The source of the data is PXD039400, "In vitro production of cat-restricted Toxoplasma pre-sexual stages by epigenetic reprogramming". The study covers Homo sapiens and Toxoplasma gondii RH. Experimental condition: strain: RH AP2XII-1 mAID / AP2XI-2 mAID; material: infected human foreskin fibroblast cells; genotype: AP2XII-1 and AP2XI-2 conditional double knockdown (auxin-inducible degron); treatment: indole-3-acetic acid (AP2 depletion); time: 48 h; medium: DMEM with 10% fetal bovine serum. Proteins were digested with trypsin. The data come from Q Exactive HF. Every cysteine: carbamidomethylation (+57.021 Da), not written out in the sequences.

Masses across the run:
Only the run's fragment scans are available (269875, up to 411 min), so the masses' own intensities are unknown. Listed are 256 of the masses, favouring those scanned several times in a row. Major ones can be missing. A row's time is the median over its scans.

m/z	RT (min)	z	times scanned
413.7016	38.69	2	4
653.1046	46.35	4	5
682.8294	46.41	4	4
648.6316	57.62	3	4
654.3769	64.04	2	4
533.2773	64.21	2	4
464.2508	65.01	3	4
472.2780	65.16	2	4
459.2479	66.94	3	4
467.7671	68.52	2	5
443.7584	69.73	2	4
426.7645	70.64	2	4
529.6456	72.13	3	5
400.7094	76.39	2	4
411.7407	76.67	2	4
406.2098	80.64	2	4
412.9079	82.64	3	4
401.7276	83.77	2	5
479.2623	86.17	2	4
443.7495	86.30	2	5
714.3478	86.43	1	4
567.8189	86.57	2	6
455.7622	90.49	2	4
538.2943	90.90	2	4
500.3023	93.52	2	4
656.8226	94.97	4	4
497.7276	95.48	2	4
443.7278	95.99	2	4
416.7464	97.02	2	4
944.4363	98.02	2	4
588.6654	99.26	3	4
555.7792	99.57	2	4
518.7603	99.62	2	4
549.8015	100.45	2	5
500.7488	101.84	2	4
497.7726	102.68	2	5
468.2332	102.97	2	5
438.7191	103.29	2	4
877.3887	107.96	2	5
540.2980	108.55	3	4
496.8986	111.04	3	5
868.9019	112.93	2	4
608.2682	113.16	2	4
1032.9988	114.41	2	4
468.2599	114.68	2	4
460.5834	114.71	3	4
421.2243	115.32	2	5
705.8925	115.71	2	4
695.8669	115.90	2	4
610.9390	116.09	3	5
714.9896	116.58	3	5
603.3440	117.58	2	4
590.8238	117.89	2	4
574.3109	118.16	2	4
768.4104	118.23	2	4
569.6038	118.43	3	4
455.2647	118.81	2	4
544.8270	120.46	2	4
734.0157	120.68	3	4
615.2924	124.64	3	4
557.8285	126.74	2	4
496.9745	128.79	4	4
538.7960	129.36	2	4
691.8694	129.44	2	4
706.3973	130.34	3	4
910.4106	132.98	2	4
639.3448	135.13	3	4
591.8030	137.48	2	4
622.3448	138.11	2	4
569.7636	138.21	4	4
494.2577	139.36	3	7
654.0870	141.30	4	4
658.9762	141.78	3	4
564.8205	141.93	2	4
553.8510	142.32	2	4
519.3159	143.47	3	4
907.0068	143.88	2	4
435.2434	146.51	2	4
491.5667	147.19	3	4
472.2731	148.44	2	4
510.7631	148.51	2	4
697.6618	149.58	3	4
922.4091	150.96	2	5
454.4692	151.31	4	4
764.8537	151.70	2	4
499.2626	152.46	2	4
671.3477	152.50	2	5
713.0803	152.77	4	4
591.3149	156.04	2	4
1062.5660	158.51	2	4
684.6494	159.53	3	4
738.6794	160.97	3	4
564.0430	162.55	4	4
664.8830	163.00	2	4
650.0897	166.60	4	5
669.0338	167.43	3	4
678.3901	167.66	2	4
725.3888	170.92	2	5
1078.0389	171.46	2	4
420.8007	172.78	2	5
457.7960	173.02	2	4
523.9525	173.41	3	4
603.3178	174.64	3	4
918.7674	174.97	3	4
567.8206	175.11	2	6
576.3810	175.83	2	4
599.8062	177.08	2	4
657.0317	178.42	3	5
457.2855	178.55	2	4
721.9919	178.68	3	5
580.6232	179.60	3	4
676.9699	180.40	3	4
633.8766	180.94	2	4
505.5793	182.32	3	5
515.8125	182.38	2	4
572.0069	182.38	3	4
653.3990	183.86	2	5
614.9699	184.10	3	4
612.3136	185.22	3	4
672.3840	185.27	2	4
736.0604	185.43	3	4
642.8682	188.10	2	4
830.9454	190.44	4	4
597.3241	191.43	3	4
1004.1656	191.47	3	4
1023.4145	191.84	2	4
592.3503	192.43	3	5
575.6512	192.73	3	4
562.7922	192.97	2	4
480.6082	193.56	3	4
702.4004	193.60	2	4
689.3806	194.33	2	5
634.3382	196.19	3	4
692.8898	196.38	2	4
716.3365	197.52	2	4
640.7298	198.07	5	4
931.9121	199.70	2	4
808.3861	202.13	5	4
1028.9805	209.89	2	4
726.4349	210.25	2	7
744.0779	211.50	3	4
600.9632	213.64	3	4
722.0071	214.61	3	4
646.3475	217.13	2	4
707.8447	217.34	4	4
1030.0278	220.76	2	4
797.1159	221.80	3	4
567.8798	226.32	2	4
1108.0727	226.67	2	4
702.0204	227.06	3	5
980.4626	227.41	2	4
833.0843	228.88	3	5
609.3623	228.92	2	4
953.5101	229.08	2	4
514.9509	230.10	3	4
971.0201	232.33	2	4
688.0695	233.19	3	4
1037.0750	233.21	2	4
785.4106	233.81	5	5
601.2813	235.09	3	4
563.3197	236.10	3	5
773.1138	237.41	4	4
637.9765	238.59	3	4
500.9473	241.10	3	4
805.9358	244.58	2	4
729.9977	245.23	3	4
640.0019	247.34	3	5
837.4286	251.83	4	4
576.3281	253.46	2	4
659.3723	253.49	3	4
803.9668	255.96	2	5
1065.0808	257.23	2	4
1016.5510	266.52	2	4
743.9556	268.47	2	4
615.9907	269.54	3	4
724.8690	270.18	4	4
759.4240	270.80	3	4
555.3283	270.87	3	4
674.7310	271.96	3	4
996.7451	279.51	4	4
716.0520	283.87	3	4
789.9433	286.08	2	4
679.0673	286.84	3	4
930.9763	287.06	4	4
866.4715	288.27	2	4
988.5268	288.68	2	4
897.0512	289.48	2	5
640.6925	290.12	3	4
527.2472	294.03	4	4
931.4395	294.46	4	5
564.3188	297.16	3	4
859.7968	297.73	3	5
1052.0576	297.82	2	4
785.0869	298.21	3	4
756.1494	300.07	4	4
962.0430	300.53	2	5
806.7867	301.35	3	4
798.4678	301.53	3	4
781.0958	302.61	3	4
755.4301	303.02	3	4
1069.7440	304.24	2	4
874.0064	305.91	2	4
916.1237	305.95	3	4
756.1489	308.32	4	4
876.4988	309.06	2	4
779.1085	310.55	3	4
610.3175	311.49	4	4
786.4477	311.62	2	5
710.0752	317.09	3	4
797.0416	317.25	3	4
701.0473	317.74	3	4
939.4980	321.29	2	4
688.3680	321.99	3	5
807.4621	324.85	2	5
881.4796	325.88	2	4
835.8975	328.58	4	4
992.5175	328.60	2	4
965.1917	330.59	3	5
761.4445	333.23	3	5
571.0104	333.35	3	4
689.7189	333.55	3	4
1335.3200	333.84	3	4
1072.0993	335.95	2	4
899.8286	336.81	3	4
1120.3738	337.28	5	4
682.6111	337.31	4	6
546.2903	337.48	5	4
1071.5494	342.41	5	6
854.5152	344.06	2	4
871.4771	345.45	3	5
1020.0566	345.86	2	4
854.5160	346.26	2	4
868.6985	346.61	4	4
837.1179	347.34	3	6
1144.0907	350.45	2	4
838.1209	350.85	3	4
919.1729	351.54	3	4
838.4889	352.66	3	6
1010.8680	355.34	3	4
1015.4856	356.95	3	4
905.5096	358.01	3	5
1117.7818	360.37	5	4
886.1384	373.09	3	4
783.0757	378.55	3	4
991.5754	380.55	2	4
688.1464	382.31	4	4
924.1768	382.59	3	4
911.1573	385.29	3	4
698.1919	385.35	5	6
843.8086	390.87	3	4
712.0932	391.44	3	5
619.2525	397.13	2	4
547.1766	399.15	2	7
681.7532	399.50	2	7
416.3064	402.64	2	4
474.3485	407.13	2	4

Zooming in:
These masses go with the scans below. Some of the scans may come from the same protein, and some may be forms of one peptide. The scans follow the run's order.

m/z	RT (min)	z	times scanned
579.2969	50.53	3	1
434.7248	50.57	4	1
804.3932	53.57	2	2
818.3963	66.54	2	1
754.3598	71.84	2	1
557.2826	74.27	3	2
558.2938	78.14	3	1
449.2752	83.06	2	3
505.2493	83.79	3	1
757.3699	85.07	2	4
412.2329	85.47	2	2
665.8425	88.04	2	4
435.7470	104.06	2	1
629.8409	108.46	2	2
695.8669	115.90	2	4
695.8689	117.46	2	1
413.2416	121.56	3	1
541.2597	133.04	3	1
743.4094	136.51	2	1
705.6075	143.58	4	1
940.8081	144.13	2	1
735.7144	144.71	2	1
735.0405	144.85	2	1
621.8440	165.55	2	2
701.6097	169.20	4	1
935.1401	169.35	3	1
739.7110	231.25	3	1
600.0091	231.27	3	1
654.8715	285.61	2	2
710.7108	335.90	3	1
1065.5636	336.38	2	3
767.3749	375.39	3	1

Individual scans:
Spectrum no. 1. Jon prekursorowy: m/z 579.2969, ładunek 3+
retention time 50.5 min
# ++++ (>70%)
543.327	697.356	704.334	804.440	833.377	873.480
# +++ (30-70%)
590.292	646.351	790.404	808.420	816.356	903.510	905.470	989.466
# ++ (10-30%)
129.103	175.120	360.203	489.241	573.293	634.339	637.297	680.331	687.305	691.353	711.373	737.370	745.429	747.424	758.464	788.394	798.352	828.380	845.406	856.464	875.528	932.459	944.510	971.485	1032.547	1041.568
Top candidate: KRFDSIGVENTEANR (confidence 99%)
Protein: Fructose-bisphosphate aldolase 1 (ald-1, Q8I8I2, Toxoplasma gondii)
Interpreted peaks: 833.377 = y7+, 804.440 = b7+, 704.334 = y6+, 903.510 = b8+, 989.466 = y9+, 816.356 = y7-NH3+, 590.292 = y5+, 489.241 = y4+, 932.459 = y8+, 687.305 = y6-NH3+, 634.339 = b5+, 1032.547 = b9+, 680.331 = b12-NH3++, 360.203 = y3+, 747.424 = b6+, 573.293 = prec-H2O+++, 175.120 = y1+

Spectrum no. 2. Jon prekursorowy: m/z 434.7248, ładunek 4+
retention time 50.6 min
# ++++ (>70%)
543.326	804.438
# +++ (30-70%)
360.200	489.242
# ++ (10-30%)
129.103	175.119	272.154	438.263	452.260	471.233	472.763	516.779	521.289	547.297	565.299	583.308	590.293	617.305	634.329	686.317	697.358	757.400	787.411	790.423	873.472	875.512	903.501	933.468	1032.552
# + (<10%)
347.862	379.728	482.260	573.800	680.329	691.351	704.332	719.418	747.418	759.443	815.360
Same neutral mass as scan 1, at another charge and at about the same time. The peaks in common include that scan's b7+, b8+, b9+, y1+, y3+, y4+, y5+ and y6+.
Top candidate: KRFDSIGVENTEANR (confidence 99%)
Protein: Fructose-bisphosphate aldolase 1 (ald-1, Q8I8I2, Toxoplasma gondii)
Interpreted peaks: 804.438 = b7+, 360.200 = y3+, 489.242 = y4+, 903.501 = b8+, 617.305 = b5-NH3+, 471.233 = y4-H2O+, 547.297 = b4+, 634.329 = b5+, 787.411 = b7-NH3+, 590.293 = y5+, 686.317 = y6-H2O+, 175.119 = y1+, 875.512 = a8+, 452.260 = b8++, 1032.552 = b9+, 516.779 = b9++, 815.360 = y7-H2O+, 573.800 = b10++, 719.418 = a6+, 747.418 = b6+, 680.329 = b12-NH3++, 704.332 = y6+

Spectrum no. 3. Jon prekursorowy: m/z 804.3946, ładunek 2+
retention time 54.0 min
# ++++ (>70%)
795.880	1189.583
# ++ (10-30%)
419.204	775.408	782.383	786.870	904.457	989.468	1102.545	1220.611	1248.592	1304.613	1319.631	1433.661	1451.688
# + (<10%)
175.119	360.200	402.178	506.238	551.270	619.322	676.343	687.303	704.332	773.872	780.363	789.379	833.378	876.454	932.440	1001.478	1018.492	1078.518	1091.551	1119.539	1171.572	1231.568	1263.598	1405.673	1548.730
Compared with scan 1, this peptide measures about 128.09 Da lighter. Shared peaks include scan 1's y1+, y3+, y6+, y7+, y8+ and y9+. Shifted by that mass: that scan's b5+ to 506.238 (b4+ here), b6+ to 619.322 (b5+ here), b7+ to 676.343 (b6+ here), b8+ to 775.408 (b7+ here), b9+ to 904.457 (b8+ here).
Top candidate: RFDSIGVENTEANR (confidence 99%)
Protein: Fructose-bisphosphate aldolase 1 (ald-1, Q8I8I2, Toxoplasma gondii)
Interpreted peaks: 795.880 = prec-NH3++, 1189.583 = y11+, 1248.592 = b11+, 1451.688 = y13+, 1433.661 = b13+, 989.468 = y9+, 419.204 = b3+, 904.457 = b8+, 1304.613 = y12+, 1102.545 = y10+, 1319.631 = b12+, 775.408 = b7+, 704.332 = y6+, 1018.492 = b9+, 1231.568 = b11-NH3+, 1405.673 = a13+, 1119.539 = b10+, 833.378 = y7+, 1171.572 = y11-H2O+, 360.200 = y3+, 676.343 = b6+, 1001.478 = b9-NH3+, 932.440 = y8+, 619.322 = b5+, 1091.551 = a10+, 876.454 = a8+, 687.303 = y6-NH3+, 175.119 = y1+, 402.178 = b3-NH3+, 506.238 = b4+, 551.270 = b10-H2O++

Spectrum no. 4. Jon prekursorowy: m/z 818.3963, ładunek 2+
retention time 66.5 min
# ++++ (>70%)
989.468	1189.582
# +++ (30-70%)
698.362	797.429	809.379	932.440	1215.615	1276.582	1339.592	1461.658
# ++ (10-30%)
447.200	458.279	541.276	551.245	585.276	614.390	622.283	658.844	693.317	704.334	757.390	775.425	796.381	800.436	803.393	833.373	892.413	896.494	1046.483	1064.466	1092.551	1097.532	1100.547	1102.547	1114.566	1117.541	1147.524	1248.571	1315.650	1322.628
Compared with scan 3, the neutral mass is about 28.00 Da heavier. Recurring here: scan 3's y7+, y9+, y10+ and y11+. Shifted by that mass: that scan's b3+ to 447.200, b6+ to 704.334, b7+ to 803.393, b8+ to 932.440, b9+ to 1046.483.
Top candidate: [+27.9949]-RFDSIGVENTEANR (confidence 75%)
Protein: Fructose-bisphosphate aldolase 1 (ald-1, Q8I8I2, Toxoplasma gondii), if the peptide is right
Interpreted peaks: 1189.582 = y11+, 989.468 = y9+, 809.379 = prec-H2O++, 1276.582 = b11+, 1461.658 = b13+, 932.440 = b8+, 447.200 = b3+, 1102.547 = y10+, 704.334 = b6+, 833.373 = y7+, 1046.483 = b9+, 803.393 = b7+, 1147.524 = b10+

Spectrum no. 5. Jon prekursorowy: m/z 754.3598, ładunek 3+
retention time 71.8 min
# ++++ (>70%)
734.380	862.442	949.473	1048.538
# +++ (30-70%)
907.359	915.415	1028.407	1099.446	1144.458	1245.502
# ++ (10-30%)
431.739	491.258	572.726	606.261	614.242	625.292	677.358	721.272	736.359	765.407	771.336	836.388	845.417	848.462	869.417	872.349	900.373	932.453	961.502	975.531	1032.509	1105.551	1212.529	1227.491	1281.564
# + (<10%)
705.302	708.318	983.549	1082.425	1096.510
Top candidate: GNEEAHDFQAISVQGSVTSGAR at M+1 (confidence 90%)
Protein: Dynein heavy chain, cytoplasmic (TGVEG_294550, A0A125YWN6, Toxoplasma gondii)
Interpreted peaks: 734.380 = y8+, 862.442 = y9+, 1048.538 = y11+, 1099.446 = b10+, 1028.407 = b9+, 961.502 = y10+, 845.417 = y9-NH3+, 1212.529 = b11+, 677.358 = y7+, 491.258 = y5+, 1082.425 = b10-NH3+

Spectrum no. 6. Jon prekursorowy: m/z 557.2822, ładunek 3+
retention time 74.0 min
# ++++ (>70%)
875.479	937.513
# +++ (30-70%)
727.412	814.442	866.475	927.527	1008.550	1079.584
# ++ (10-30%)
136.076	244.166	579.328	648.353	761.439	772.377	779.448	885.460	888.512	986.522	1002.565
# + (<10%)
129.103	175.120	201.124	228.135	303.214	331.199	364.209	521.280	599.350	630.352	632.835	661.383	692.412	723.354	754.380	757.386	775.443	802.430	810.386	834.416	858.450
Top candidate: YGGGAGGAAAASSLFEKR (confidence 99%)
Protein: a variant or close relative of Fructose-bisphosphate aldolase 1 (ald-1, Q8I8I2, Toxoplasma gondii)
Interpreted peaks: 937.513 = y8+, 1008.550 = y9+, 1079.584 = y10+, 866.475 = y7+, 779.448 = y6+, 761.439 = y6-H2O+, 579.328 = y4+, 136.076 = Y immonium, 175.120 = y1+, 692.412 = y5+, 632.835 = y13++, 201.124 = internal SL, 303.214 = y2+

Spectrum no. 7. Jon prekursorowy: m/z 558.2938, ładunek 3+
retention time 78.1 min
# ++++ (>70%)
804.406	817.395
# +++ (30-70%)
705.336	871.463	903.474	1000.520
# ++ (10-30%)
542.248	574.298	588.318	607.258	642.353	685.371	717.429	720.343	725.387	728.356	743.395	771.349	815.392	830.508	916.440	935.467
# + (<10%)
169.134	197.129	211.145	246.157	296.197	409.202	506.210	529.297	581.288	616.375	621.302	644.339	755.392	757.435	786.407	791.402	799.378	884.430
Top candidate: VDKGLETLPLTDDEK (confidence 90%)
Protein: Fructose-bisphosphate aldolase 1 (ald-1, Q8I8I2, Toxoplasma gondii)
Interpreted peaks: 817.395 = y7+, 607.258 = y5+, 720.343 = y6+, 725.387 = b7-H2O+, 743.395 = b7+, 542.248 = internal PLTDD, 642.353 = b6+, 799.378 = y7-H2O+, 409.202 = y7++, 506.210 = y4+
Probably co-isolated: IPVVMNVDAR [z=2] - 211.145 = b2+, 246.157 = y2+, 574.298 = y5+, 705.336 = y6+, 804.406 = y7+, 903.474 = y8+, 1000.520 = y9+

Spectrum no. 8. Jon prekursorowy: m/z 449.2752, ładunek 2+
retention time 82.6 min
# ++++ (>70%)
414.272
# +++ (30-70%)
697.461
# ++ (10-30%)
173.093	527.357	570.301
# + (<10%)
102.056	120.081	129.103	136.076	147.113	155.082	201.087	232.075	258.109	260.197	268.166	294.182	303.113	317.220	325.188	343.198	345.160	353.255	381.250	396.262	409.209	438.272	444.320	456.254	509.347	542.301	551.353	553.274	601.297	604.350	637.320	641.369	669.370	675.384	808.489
Top candidate: AEGIIPGIK (confidence 99%)
Protein: Fructose-bisphosphate aldolase 1 (ald-1, Q8I8I2, Toxoplasma gondii)
Interpreted peaks: 414.272 = y4+, 697.461 = y7+, 527.357 = y5+, 173.093 = a2+, 268.166 = internal IPG, 808.489 = y8-H2O+, 155.082 = internal PG, 201.087 = b2+, 258.109 = b3+, 260.197 = y2+, 317.220 = y3+, 147.113 = y1+, 381.250 = internal GIIP, 396.262 = y4-H2O+, 102.056 = E immonium, 129.103 = y1-H2O+
Probably co-isolated: LRGENVACALLK [z=3] - 444.320 = y4+, 456.254 = b4+, 570.301 = b5+, 604.350 = y5+, 669.370 = b6+, 675.384 = y6+

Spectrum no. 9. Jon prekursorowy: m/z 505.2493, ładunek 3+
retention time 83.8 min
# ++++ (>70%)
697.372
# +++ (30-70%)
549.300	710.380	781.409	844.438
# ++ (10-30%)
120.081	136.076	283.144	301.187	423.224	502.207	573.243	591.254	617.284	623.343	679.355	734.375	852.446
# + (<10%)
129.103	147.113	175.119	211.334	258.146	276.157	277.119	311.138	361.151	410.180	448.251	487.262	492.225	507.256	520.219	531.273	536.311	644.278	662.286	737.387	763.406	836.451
Against scan 6, the neutral mass is about 156.10 Da lighter. Shifted by that mass: scan 6's y2+ to 147.113 (y1+ here), y4+ to 423.224 (y3+ here), y5+ to 536.311 (y4+ here), y6+ to 623.343 (y5+ here), y7+ to 710.380 (y6+ here).
Top candidate: YGGGAGGAAAASSLFEK (confidence 99%)
Protein: a variant or close relative of Fructose-bisphosphate aldolase 1 (ald-1, Q8I8I2, Toxoplasma gondii)
Interpreted peaks: 781.409 = y7+, 710.380 = y6+, 852.446 = y8+, 573.243 = b8-H2O+, 136.076 = Y immonium, 423.224 = y3+, 623.343 = y5+, 120.081 = F immonium, 502.207 = b7-H2O+, 591.254 = b8+, 763.406 = y7-H2O+, 644.278 = b9-H2O+, 662.286 = b9+, 129.103 = y1-H2O+, 536.311 = y4+, 147.113 = y1+, 277.119 = internal FE, 520.219 = b7+, 492.225 = a7+, 258.146 = y2-H2O+, 276.157 = y2+

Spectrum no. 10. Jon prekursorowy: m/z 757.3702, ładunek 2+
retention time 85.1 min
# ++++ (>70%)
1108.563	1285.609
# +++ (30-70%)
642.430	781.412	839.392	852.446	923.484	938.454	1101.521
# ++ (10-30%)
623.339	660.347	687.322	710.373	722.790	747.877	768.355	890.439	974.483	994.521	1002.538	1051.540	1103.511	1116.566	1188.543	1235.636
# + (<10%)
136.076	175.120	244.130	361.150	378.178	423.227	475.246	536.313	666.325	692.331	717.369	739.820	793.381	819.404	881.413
The same neutral mass as scan 9, at another charge. The peaks in common include that scan's y3+, y4+, y5+, y6+, y7+ and y8+.
Top candidate: YGGGAGGAAAASSLFEK (confidence 99%)
Protein: a variant or close relative of Fructose-bisphosphate aldolase 1 (ald-1, Q8I8I2, Toxoplasma gondii)
Interpreted peaks: 1108.563 = y12+, 923.484 = y9+, 852.446 = y8+, 781.412 = y7+, 1051.540 = y11+, 710.373 = y6+, 623.339 = y5+, 994.521 = y10+, 423.227 = y3+, 136.076 = Y immonium, 536.313 = y4+

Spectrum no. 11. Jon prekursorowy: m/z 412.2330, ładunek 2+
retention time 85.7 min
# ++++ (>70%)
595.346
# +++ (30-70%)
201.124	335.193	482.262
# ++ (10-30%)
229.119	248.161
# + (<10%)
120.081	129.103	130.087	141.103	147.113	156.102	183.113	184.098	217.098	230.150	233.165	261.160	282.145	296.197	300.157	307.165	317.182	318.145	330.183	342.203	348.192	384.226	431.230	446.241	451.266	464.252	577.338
Top candidate: DLLFSTK (confidence 99%)
Protein: Fructose-bisphosphate aldolase 1 (ald-1, Q8I8I2, Toxoplasma gondii)
Interpreted peaks: 595.346 = y5+, 482.262 = y4+, 201.124 = a2+, 335.193 = y3+, 248.161 = y2+, 229.119 = b2+, 464.252 = y4-H2O+, 233.165 = internal LF-CO, 261.160 = internal LF, 577.338 = y5-H2O+, 147.113 = y1+, 317.182 = y3-H2O+, 230.150 = y2-H2O+, 330.183 = internal LFS-H2O, 120.081 = F immonium, 129.103 = y1-H2O+, 348.192 = internal LFS, 130.087 = y1-NH3+, 342.203 = b3+

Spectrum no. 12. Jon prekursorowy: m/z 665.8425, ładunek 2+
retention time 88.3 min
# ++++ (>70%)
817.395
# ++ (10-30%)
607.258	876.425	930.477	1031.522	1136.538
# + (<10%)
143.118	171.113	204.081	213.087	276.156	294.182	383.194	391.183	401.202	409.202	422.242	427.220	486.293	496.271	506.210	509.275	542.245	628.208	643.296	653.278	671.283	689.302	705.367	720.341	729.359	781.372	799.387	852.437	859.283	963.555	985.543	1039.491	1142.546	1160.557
Relative to scan 7, this peptide measures about 342.19 Da lighter. Shared peaks include scan 7's y4+, y5+, y6+, y7+ and y7++. Shifted by that mass: scan 7's b7+ to 401.202 (b4+ here).
Top candidate: GLETLPLTDDEK (confidence 99%)
Protein: Fructose-bisphosphate aldolase 1 (ald-1, Q8I8I2, Toxoplasma gondii)
Interpreted peaks: 817.395 = y7+, 607.258 = y5+, 930.477 = y8+, 1031.522 = y9+, 799.387 = y7-H2O+, 542.245 = internal PLTDD, 720.341 = y6+, 383.194 = b4-H2O+, 506.210 = y4+, 143.118 = a2+, 401.202 = b4+, 391.183 = y3+, 409.202 = y7++, 171.113 = b2+, 427.220 = internal PLTD, 276.156 = y2+

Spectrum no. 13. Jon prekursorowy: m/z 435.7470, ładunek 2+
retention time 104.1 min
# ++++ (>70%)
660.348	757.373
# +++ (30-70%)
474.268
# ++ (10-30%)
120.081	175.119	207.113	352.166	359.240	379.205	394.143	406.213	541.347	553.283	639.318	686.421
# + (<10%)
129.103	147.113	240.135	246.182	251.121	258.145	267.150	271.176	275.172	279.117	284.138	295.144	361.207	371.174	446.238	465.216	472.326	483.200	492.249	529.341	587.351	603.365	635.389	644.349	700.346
Top candidate: LPWDAIR (confidence 99%)
Protein: Dynein heavy chain, cytoplasmic (TGVEG_294550, A0A125YWN6, Toxoplasma gondii)
Interpreted peaks: 660.348 = y5+, 474.268 = y4+, 175.119 = y1+, 379.205 = y6++, 359.240 = y3+, 271.176 = y2-NH3+
Probably co-isolated: IGFFMQK [z=2] - 147.113 = y1+, 275.172 = y2+, 406.213 = y3+, 553.283 = y4+, 700.346 = y5+, 757.373 = y6+

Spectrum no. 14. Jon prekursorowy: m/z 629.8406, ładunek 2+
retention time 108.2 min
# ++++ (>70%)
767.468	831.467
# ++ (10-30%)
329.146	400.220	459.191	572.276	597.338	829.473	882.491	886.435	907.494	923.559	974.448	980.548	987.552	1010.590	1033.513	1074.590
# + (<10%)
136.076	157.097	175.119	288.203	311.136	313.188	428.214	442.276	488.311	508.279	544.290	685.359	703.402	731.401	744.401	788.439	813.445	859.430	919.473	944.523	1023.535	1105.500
Top candidate: SPSGVPM[+15.9949]VDLLK (confidence 90%)
Protein: Fructose-bisphosphate aldolase 1 (ald-1, Q8I8I2, Toxoplasma gondii)
Interpreted peaks: 767.468 = y7-CH4SO+, 831.467 = y7+, 1074.590 = y10+, 1010.590 = y10-CH4SO+, 400.220 = a5+, 459.191 = internal PM[+15.9949]VD, 329.146 = b4+, 572.276 = internal PM[+15.9949]VDL, 923.559 = y9-CH4SO+, 987.552 = y9+, 311.136 = b4-H2O+, 428.214 = b5+, 813.445 = y7-H2O+, 685.359 = internal PM[+15.9949]VDLL, 488.311 = y4+, 157.097 = a2+

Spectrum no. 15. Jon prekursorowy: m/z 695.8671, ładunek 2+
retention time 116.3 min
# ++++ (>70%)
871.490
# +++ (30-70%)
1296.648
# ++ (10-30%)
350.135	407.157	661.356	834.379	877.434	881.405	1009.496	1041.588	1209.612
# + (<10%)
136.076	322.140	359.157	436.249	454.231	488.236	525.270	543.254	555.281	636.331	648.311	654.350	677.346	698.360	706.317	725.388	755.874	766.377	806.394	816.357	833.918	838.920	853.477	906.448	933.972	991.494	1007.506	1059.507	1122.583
Top candidate: [+42.0106]-SGYGLPISQEVAK (confidence 90%)
Protein: Fructose-bisphosphate aldolase 1 (ald-1, Q8I8I2, Toxoplasma gondii)
Interpreted peaks: 871.490 = y8+, 407.157 = b4+, 661.356 = y6+, 1041.588 = y10+, 350.135 = b3+, 555.281 = internal PISQE, 654.350 = internal PISQEV, 322.140 = a3+, 136.076 = Y immonium, 853.477 = y8-H2O+, 436.249 = y8++

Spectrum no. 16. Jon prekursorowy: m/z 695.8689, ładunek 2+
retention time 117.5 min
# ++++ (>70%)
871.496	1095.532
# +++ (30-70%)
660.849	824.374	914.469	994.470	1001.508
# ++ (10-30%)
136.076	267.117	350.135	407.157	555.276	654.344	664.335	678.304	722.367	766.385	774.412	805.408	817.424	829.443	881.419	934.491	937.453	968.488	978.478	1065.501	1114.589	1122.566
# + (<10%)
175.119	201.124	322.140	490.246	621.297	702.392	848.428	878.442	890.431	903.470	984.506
The same precursor as scan 15. The peaks in common include that scan's b3+, b4+ and y8+.
Top candidate: [+42.0106]-SGYGLPISQEVAK (confidence 60%); else VLLSPDYLPAM[+15.9949]R (confidence 20%)
Protein: Fructose-bisphosphate aldolase 1 (ald-1, Q8I8I2, Toxoplasma gondii), if the peptide is right
Interpreted peaks (top candidate): 871.496 = y8+, 407.157 = b4+, 555.276 = internal PISQE, 350.135 = b3+, 654.344 = internal PISQEV, 817.424 = b8+, 136.076 = Y immonium, 322.140 = a3+, 201.124 = y2-NH3+

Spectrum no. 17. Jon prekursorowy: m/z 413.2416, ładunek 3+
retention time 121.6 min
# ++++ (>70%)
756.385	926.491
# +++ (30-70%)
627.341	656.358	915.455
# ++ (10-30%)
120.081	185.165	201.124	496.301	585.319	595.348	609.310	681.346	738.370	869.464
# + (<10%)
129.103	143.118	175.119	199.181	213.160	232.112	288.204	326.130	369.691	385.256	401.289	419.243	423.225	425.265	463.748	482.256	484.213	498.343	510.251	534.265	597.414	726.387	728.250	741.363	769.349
Top candidate: LVVGLEMAHIR (confidence 99%)
Protein: Dynein heavy chain, cytoplasmic (TGVEG_294550, A0A125YWN6, Toxoplasma gondii)
Interpreted peaks: 926.491 = y8+, 756.385 = y6+, 627.341 = y5+, 496.301 = y4+, 185.165 = a2+, 869.464 = y7+, 738.370 = y6-H2O+, 425.265 = y3+, 288.204 = y2+, 175.119 = y1+, 213.160 = b2+, 369.691 = y6-H2O++, 463.748 = y8++

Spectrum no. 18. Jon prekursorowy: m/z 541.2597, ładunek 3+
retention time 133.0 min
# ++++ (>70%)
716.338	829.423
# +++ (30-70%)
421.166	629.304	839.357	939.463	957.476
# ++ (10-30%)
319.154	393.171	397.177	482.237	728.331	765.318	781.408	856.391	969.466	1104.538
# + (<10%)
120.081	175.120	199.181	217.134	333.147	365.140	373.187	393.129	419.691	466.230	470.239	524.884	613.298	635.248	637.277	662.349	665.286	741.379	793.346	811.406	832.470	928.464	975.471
Top candidate: M[+15.9949]GPHPWALSFSYGR (confidence 90%)
Protein: a variant or close relative of Fructose-bisphosphate aldolase 1 (ald-1, Q8I8I2, Toxoplasma gondii)
Interpreted peaks: 716.338 = y6+, 829.423 = y7+, 629.304 = y5+, 421.166 = b4-H2O+, 482.237 = y4+, 397.177 = b7++, 793.346 = b7+, 811.406 = y7-H2O+, 120.081 = F immonium, 175.120 = y1+

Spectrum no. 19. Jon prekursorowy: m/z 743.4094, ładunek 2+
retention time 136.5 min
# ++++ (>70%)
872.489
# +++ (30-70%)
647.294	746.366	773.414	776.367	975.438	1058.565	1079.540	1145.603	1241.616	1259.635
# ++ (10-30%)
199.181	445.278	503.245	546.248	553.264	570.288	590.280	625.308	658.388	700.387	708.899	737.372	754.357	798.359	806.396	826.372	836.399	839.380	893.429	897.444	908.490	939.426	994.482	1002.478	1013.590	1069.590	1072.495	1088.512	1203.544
Top candidate: IINSWVDNVAAVGK (confidence 99%)
Protein: Dynein heavy chain, cytoplasmic (TGVEG_294550, A0A125YWN6, Toxoplasma gondii)
Interpreted peaks: 872.489 = y9+, 1145.603 = y11+, 1058.565 = y10+, 773.414 = y8+, 1259.635 = y12+, 1241.616 = y12-H2O+, 445.278 = y5+, 199.181 = a2+, 658.388 = y7+

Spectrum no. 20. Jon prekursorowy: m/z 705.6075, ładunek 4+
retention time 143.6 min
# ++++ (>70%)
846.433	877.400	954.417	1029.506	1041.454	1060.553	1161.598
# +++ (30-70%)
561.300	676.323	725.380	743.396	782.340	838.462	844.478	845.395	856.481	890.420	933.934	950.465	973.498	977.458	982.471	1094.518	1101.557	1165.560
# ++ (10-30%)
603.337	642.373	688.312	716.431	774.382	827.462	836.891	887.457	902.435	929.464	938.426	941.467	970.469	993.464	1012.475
Top candidate: VDKGLETLPLTDDEKATM[+15.9949]GLDGLSER (confidence 90%)
Protein: Fructose-bisphosphate aldolase 1 (ald-1, Q8I8I2, Toxoplasma gondii)
Interpreted peaks: 877.400 = y16++, 846.433 = y8+, 1165.560 = y11+, 1101.557 = y11-CH4SO+, 856.481 = b8+, 676.323 = y6+, 561.300 = y5+, 1094.518 = y10+, 743.396 = b7+, 982.471 = y18++, 950.465 = y18-CH4SO++, 933.934 = y17++, 838.462 = b8-H2O+, 725.380 = b7-H2O+, 993.464 = y9+
Probably co-isolated: DMTSEQLDDILK [z=2] - 603.337 = y5+, 844.478 = y7+, 1060.553 = y9+, 1161.598 = y10+

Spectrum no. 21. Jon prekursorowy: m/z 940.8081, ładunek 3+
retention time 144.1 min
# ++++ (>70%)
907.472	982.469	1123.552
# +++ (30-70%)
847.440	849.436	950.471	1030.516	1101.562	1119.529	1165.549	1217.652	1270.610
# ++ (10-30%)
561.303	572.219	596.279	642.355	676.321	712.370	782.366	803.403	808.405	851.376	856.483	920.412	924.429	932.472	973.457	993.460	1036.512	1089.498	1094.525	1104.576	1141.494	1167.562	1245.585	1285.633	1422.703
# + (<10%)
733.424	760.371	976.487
Top candidate: VDKGLETLPLTDDEKATM[+15.9949]GLDGLSER at M+1 (confidence 90%)
Protein: Fructose-bisphosphate aldolase 1 (ald-1, Q8I8I2, Toxoplasma gondii)
Interpreted peaks: 982.469 = y18++, 950.471 = y18-CH4SO++, 1165.549 = y11+, 1101.562 = y11-CH4SO+, 1030.516 = y19-NH3++, 561.303 = y5+, 973.457 = y18-H2O++, 1422.703 = y13+, 1094.525 = y10+, 856.483 = b8+, 993.460 = y9+, 676.321 = y6+, 642.355 = b6+, 760.371 = y14-H2O++

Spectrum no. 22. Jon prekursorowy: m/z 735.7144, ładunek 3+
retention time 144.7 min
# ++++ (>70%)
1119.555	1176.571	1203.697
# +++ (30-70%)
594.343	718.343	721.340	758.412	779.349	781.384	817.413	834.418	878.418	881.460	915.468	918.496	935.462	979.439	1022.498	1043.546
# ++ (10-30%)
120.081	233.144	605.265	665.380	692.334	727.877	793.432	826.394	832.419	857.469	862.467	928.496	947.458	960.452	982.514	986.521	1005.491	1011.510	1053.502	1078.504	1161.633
Top candidate: HLMLVAQSFGPSTIEETSQK at M+2 (confidence 90%)
Protein: Dynein heavy chain, cytoplasmic (TGVEG_294550, A0A125YWN6, Toxoplasma gondii)
Interpreted peaks: 1176.571 = y11+, 1119.555 = y10+, 935.462 = y8+, 834.418 = y7+, 594.343 = b5+, 721.340 = y6+, 1022.498 = y9+, 862.467 = b8-H2O+, 793.432 = b7+, 665.380 = b6+, 120.081 = F immonium

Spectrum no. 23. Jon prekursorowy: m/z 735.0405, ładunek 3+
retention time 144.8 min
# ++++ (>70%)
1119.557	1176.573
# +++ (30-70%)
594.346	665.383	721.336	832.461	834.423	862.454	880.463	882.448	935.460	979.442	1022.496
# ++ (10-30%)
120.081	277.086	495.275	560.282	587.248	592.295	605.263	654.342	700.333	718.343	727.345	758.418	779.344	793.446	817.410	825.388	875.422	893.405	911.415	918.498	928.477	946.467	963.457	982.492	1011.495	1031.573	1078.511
Top candidate: HLMLVAQSFGPSTIEETSQK (confidence 99%)
Protein: Dynein heavy chain, cytoplasmic (TGVEG_294550, A0A125YWN6, Toxoplasma gondii)
Interpreted peaks: 1119.557 = y10+, 1176.573 = y11+, 721.336 = y6+, 880.463 = b8+, 1022.496 = y9+, 862.454 = b8-H2O+, 594.346 = b5+, 935.460 = y8+, 834.423 = y7+, 665.383 = b6+, 495.275 = b4+, 592.295 = y5+, 793.446 = b7+, 560.282 = y10++, 120.081 = F immonium

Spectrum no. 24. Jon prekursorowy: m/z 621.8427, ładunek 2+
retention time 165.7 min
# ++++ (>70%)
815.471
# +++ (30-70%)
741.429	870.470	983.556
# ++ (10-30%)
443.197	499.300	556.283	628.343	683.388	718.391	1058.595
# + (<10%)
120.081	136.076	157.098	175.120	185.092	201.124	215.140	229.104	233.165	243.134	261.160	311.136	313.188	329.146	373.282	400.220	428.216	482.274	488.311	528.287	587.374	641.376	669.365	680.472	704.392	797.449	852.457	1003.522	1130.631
Against scan 14, this peptide measures about 16.00 Da lighter. Recurring here: scan 14's b4+, b5+ and y4+. Shifted by that mass: that scan's y7+ to 815.471, y10+ to 1058.595.
Top candidate: SPSGVPMVDLLK (confidence 99%)
Protein: Fructose-bisphosphate aldolase 1 (ald-1, Q8I8I2, Toxoplasma gondii)
Interpreted peaks: 815.471 = y7+, 1058.595 = y10+, 443.197 = internal PMVD, 556.283 = internal PMVDL, 400.220 = a5+, 669.365 = internal PMVDLL, 488.311 = y4+, 587.374 = y5+, 329.146 = b4+, 311.136 = b4-H2O+, 185.092 = b2+, 373.282 = y3+, 428.216 = b5+, 157.098 = a2+

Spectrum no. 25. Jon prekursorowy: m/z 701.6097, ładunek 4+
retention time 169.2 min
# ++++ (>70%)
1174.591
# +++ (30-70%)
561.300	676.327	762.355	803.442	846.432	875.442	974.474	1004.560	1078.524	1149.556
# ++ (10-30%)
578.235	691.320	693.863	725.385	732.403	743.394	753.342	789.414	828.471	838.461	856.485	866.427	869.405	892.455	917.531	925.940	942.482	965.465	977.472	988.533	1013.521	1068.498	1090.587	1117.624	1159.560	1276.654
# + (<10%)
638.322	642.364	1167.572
Against scan 20, this peptide measures about 15.99 Da lighter. The peaks in common include that scan's b7+, b8+, y5+, y6+ and y8+. Shifted by that mass, divided by the ion's charge: scan 20's y9+ to 977.472, y10+ to 1078.524, y11+ to 1149.556, y16++ to 869.405, y17++ to 925.940.
Top candidate: VDKGLETLPLTDDEKATMGLDGLSER (confidence 90%)
Protein: Fructose-bisphosphate aldolase 1 (ald-1, Q8I8I2, Toxoplasma gondii)
Interpreted peaks: 1149.556 = y11+, 846.432 = y8+, 1078.524 = y10+, 974.474 = y18++, 676.327 = y6+, 561.300 = y5+, 869.405 = y16++, 856.485 = b8+, 743.394 = b7+, 977.472 = y9+, 725.385 = b7-H2O+, 925.940 = y17++, 789.414 = y7+, 965.465 = y18-H2O++, 838.461 = b8-H2O+
Probably co-isolated: NIGEIIALAGCDR [z=2] - 578.235 = y5+, 691.320 = y6+, 762.355 = y7+, 875.442 = y8+, 988.533 = y9+, 1174.591 = y11+

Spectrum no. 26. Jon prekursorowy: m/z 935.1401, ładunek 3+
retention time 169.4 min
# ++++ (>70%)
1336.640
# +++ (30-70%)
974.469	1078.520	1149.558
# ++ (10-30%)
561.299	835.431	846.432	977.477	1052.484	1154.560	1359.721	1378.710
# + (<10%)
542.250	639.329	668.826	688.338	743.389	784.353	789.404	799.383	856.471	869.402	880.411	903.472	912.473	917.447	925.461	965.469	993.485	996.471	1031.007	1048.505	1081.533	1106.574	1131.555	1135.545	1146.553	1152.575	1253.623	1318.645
Same neutral mass as scan 25, at another charge and at about the same time. Shared peaks include that scan's y5+, y7+, y8+, y9+, y10+, y11+, y16++ and y18++.
Top candidate: VDKGLETLPLTDDEKATMGLDGLSER (confidence 90%)
Protein: Fructose-bisphosphate aldolase 1 (ald-1, Q8I8I2, Toxoplasma gondii)
Interpreted peaks: 974.469 = y18++, 1149.558 = y11+, 1078.520 = y10+, 846.432 = y8+, 977.477 = y9+, 561.299 = y5+, 1031.007 = y19++, 1081.533 = y20++, 965.469 = y18-H2O++, 856.471 = b8+, 869.402 = y16++, 1131.555 = y11-H2O+, 789.404 = y7+, 743.389 = b7+, 639.329 = y12++

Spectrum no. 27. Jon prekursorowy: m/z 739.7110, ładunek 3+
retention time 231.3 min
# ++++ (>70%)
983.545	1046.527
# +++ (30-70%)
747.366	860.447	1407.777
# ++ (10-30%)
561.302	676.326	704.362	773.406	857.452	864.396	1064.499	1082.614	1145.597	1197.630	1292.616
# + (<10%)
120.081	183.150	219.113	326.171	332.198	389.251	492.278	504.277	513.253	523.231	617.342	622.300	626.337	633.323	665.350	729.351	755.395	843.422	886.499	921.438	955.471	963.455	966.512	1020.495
Top candidate: MTFSNQTPLDVPLFLNHSR (confidence 90%)
Protein: Dynein heavy chain, cytoplasmic (TGVEG_294550, A0A125YWN6, Toxoplasma gondii)
Interpreted peaks: 983.545 = y8+, 1407.777 = y12+, 773.406 = y6+, 1082.614 = y9+, 1197.630 = y10+, 626.337 = y5+, 1020.495 = b9+, 326.171 = internal PLD, 886.499 = y7+, 966.512 = y8-NH3+, 492.278 = y8++, 513.253 = y4+, 755.395 = y6-H2O+, 120.081 = F immonium

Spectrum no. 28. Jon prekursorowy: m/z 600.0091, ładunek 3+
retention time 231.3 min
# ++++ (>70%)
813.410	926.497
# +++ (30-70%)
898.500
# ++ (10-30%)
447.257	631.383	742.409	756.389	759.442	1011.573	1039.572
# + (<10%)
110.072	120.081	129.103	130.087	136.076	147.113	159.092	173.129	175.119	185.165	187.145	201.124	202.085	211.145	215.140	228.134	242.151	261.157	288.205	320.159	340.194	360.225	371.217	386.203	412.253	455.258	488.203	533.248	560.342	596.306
Top candidate: IRELEDGLLQALSNVK (confidence 99%)
Protein: Dynein heavy chain, cytoplasmic (TGVEG_294550, A0A125YWN6, Toxoplasma gondii)
Interpreted peaks: 926.497 = b8+, 813.410 = b7+, 898.500 = a8+, 631.383 = y6+, 1039.572 = b9+, 742.409 = y7-NH3+, 756.389 = b6+, 759.442 = y7+, 447.257 = y4+, 560.342 = y5+, 371.217 = y7-H2O++, 129.103 = y1-H2O+, 147.113 = y1+, 242.151 = internal LQ, 360.225 = y3+, 386.203 = internal ALSN, 412.253 = internal GLLQ, 130.087 = y1-NH3+, 201.124 = internal LS, 173.129 = internal LS-CO, 202.085 = internal SN

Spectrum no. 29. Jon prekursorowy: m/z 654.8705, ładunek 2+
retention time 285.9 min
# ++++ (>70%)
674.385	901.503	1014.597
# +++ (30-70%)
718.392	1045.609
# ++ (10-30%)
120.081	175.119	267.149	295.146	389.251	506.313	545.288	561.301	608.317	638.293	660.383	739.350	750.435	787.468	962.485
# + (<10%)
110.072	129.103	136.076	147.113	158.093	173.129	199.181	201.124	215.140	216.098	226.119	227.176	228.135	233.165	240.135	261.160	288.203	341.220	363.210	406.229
Top candidate: FFLNILGDTLR (confidence 99%)
Protein: Dynein heavy chain, cytoplasmic (TGVEG_294550, A0A125YWN6, Toxoplasma gondii)
Interpreted peaks: 901.503 = y8+, 1014.597 = y9+, 674.385 = y6+, 120.081 = F immonium, 267.149 = a2+, 561.301 = y5+, 787.468 = y7+, 175.119 = y1+, 295.146 = b2+, 389.251 = y3+, 233.165 = internal FL-CO, 199.181 = internal IL-CO, 261.160 = internal FL, 228.135 = internal LN, 227.176 = internal IL, 288.203 = y2+, 215.140 = internal TL, 158.093 = y1-NH3+, 341.220 = internal LNI

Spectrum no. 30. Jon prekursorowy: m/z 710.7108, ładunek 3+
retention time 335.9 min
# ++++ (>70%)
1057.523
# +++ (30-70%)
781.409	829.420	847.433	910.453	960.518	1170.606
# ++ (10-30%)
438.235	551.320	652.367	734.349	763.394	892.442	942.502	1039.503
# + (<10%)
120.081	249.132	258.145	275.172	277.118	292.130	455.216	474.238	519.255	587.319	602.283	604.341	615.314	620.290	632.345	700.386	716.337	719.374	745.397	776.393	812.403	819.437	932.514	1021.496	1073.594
Top candidate: GLGQYISGAILFEETLYQK (confidence 99%)
Protein: Fructose-bisphosphate aldolase 1 (ald-1, Q8I8I2, Toxoplasma gondii)
Interpreted peaks: 1057.523 = y8+, 910.453 = y7+, 847.433 = b9+, 781.409 = y6+, 960.518 = b10+, 1170.606 = y9+, 829.420 = b9-H2O+, 438.235 = y3+, 652.367 = y5+, 892.442 = y7-H2O+, 942.502 = b10-H2O+, 551.320 = y4+, 763.394 = y6-H2O+, 1039.503 = y8-H2O+, 1073.594 = b11+, 632.345 = b6+, 776.393 = b8+, 819.437 = a9+, 519.255 = b5+, 258.145 = y2-NH3+, 120.081 = F immonium, 292.130 = internal QY, 615.314 = b6-NH3+, 277.118 = internal FE, 275.172 = y2+, 719.374 = b7+

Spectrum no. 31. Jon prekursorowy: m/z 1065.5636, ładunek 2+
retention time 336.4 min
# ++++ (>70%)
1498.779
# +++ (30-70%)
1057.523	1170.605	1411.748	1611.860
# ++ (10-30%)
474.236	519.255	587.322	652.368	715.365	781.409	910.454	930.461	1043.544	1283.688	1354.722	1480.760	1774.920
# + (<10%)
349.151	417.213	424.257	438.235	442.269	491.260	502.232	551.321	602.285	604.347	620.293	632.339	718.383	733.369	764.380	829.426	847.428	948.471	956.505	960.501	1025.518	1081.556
The same neutral mass as scan 30, at another charge and at about the same time. The peaks in common include that scan's b9+, y3+, y4+, y5+, y6+, y7+, y8+ and y9+.
Top candidate: GLGQYISGAILFEETLYQK (confidence 99%)
Protein: Fructose-bisphosphate aldolase 1 (ald-1, Q8I8I2, Toxoplasma gondii)
Interpreted peaks: 1498.779 = y13+, 1170.605 = y9+, 1611.860 = y14+, 1411.748 = y12+, 1057.523 = y8+, 1283.688 = y10+, 910.454 = y7+, 1774.920 = y15+, 652.368 = y5+, 781.409 = y6+, 1354.722 = y11+, 1480.760 = y13-H2O+, 519.255 = b5+, 438.235 = y3+, 551.321 = y4+, 847.428 = b9+, 829.426 = b9-H2O+, 491.260 = a5+, 502.232 = b5-NH3+, 349.151 = internal GQY, 604.347 = a6+, 632.339 = b6+, 764.380 = y6-NH3+

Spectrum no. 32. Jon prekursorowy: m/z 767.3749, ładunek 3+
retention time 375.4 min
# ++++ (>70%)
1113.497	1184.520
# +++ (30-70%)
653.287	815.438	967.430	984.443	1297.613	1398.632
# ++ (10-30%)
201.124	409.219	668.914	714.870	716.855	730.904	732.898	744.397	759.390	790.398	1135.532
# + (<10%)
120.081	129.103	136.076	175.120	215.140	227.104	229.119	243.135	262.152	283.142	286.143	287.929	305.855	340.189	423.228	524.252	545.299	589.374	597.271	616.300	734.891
Top candidate: GVFTSAPELTLAEW[+31.9898]IEDFSR (confidence 85%)
Protein: Dynein heavy chain, cytoplasmic (TGVEG_294550, A0A125YWN6, Toxoplasma gondii)
Interpreted peaks: 1184.520 = y9+, 1113.497 = y8+, 967.430 = y7-NH3+, 653.287 = y5+, 984.443 = y7+, 1297.613 = y10+, 1398.632 = y11+, 409.219 = y3+, 120.081 = F immonium, 524.252 = y4+, 340.189 = internal PEL, 129.103 = a2+, 175.120 = y1+, 227.104 = internal PE, 262.152 = y2+, 215.140 = internal LT, 243.135 = internal EL

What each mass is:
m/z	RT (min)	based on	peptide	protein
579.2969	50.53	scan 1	KRFDSIGVENTEANR	ald-1
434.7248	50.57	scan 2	KRFDSIGVENTEANR	ald-1
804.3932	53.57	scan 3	RFDSIGVENTEANR	ald-1
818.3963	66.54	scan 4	[+27.9949]-RFDSIGVENTEANR (uncertain)	ald-1, if the peptide is right
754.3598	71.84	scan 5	GNEEAHDFQAISVQGSVTSGAR at M+1	Dynein heavy chain, cytoplasmic (A0A125YWN6)
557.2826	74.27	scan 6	YGGGAGGAAAASSLFEKR	a variant or close relative of ald-1
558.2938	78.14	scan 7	VDKGLETLPLTDDEK	ald-1
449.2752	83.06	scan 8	AEGIIPGIK	ald-1
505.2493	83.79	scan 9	YGGGAGGAAAASSLFEK	a variant or close relative of ald-1
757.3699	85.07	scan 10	YGGGAGGAAAASSLFEK	a variant or close relative of ald-1
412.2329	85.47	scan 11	DLLFSTK	ald-1
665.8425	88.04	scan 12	GLETLPLTDDEK	ald-1
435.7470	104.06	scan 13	LPWDAIR	Dynein heavy chain, cytoplasmic (A0A125YWN6)
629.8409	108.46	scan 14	SPSGVPM[+15.9949]VDLLK	ald-1
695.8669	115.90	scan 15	[+42.0106]-SGYGLPISQEVAK	ald-1
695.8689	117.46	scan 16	[+42.0106]-SGYGLPISQEVAK (uncertain)	ald-1, if the peptide is right
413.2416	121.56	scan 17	LVVGLEMAHIR	Dynein heavy chain, cytoplasmic (A0A125YWN6)
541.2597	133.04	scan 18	M[+15.9949]GPHPWALSFSYGR	a variant or close relative of ald-1
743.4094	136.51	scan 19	IINSWVDNVAAVGK	Dynein heavy chain, cytoplasmic (A0A125YWN6)
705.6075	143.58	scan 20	VDKGLETLPLTDDEKATM[+15.9949]GLDGLSER	ald-1
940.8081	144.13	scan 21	VDKGLETLPLTDDEKATM[+15.9949]GLDGLSER at M+1	ald-1
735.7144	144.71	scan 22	HLMLVAQSFGPSTIEETSQK at M+2	Dynein heavy chain, cytoplasmic (A0A125YWN6)
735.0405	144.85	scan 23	HLMLVAQSFGPSTIEETSQK	Dynein heavy chain, cytoplasmic (A0A125YWN6)
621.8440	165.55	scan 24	SPSGVPMVDLLK	ald-1
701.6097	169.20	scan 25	VDKGLETLPLTDDEKATMGLDGLSER	ald-1
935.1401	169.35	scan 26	VDKGLETLPLTDDEKATMGLDGLSER	ald-1
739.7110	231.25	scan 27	MTFSNQTPLDVPLFLNHSR	Dynein heavy chain, cytoplasmic (A0A125YWN6)
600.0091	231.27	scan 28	IRELEDGLLQALSNVK	Dynein heavy chain, cytoplasmic (A0A125YWN6)
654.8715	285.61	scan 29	FFLNILGDTLR	Dynein heavy chain, cytoplasmic (A0A125YWN6)
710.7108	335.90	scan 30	GLGQYISGAILFEETLYQK	ald-1
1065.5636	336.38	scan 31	GLGQYISGAILFEETLYQK	ald-1
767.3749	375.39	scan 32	GVFTSAPELTLAEW[+31.9898]IEDFSR	Dynein heavy chain, cytoplasmic (A0A125YWN6)

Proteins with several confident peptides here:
- Scans 1, 2, 3, 6, 7, 8, 9, 10, 11, 12, 14, 15, 18, 20, 21, 24, 25, 26, 30 and 31: 13 peptides of Fructose-bisphosphate aldolase 1 (ald-1, Q8I8I2, Toxoplasma gondii) or of its close relatives. Scans 4 and 16 may belong here too.
- Scans 5, 13, 17, 19, 22, 23, 27, 28, 29 and 32: 9 peptides of Dynein heavy chain, cytoplasmic (TGVEG_294550, A0A125YWN6, Toxoplasma gondii). These scans cover residues 3931-3946, 4020-4030, 4071-4081, 4466-4479, 4497-4503, 4620-4641, 4765-4784, 4788-4807 and 4923-4941 of its 4974 residues.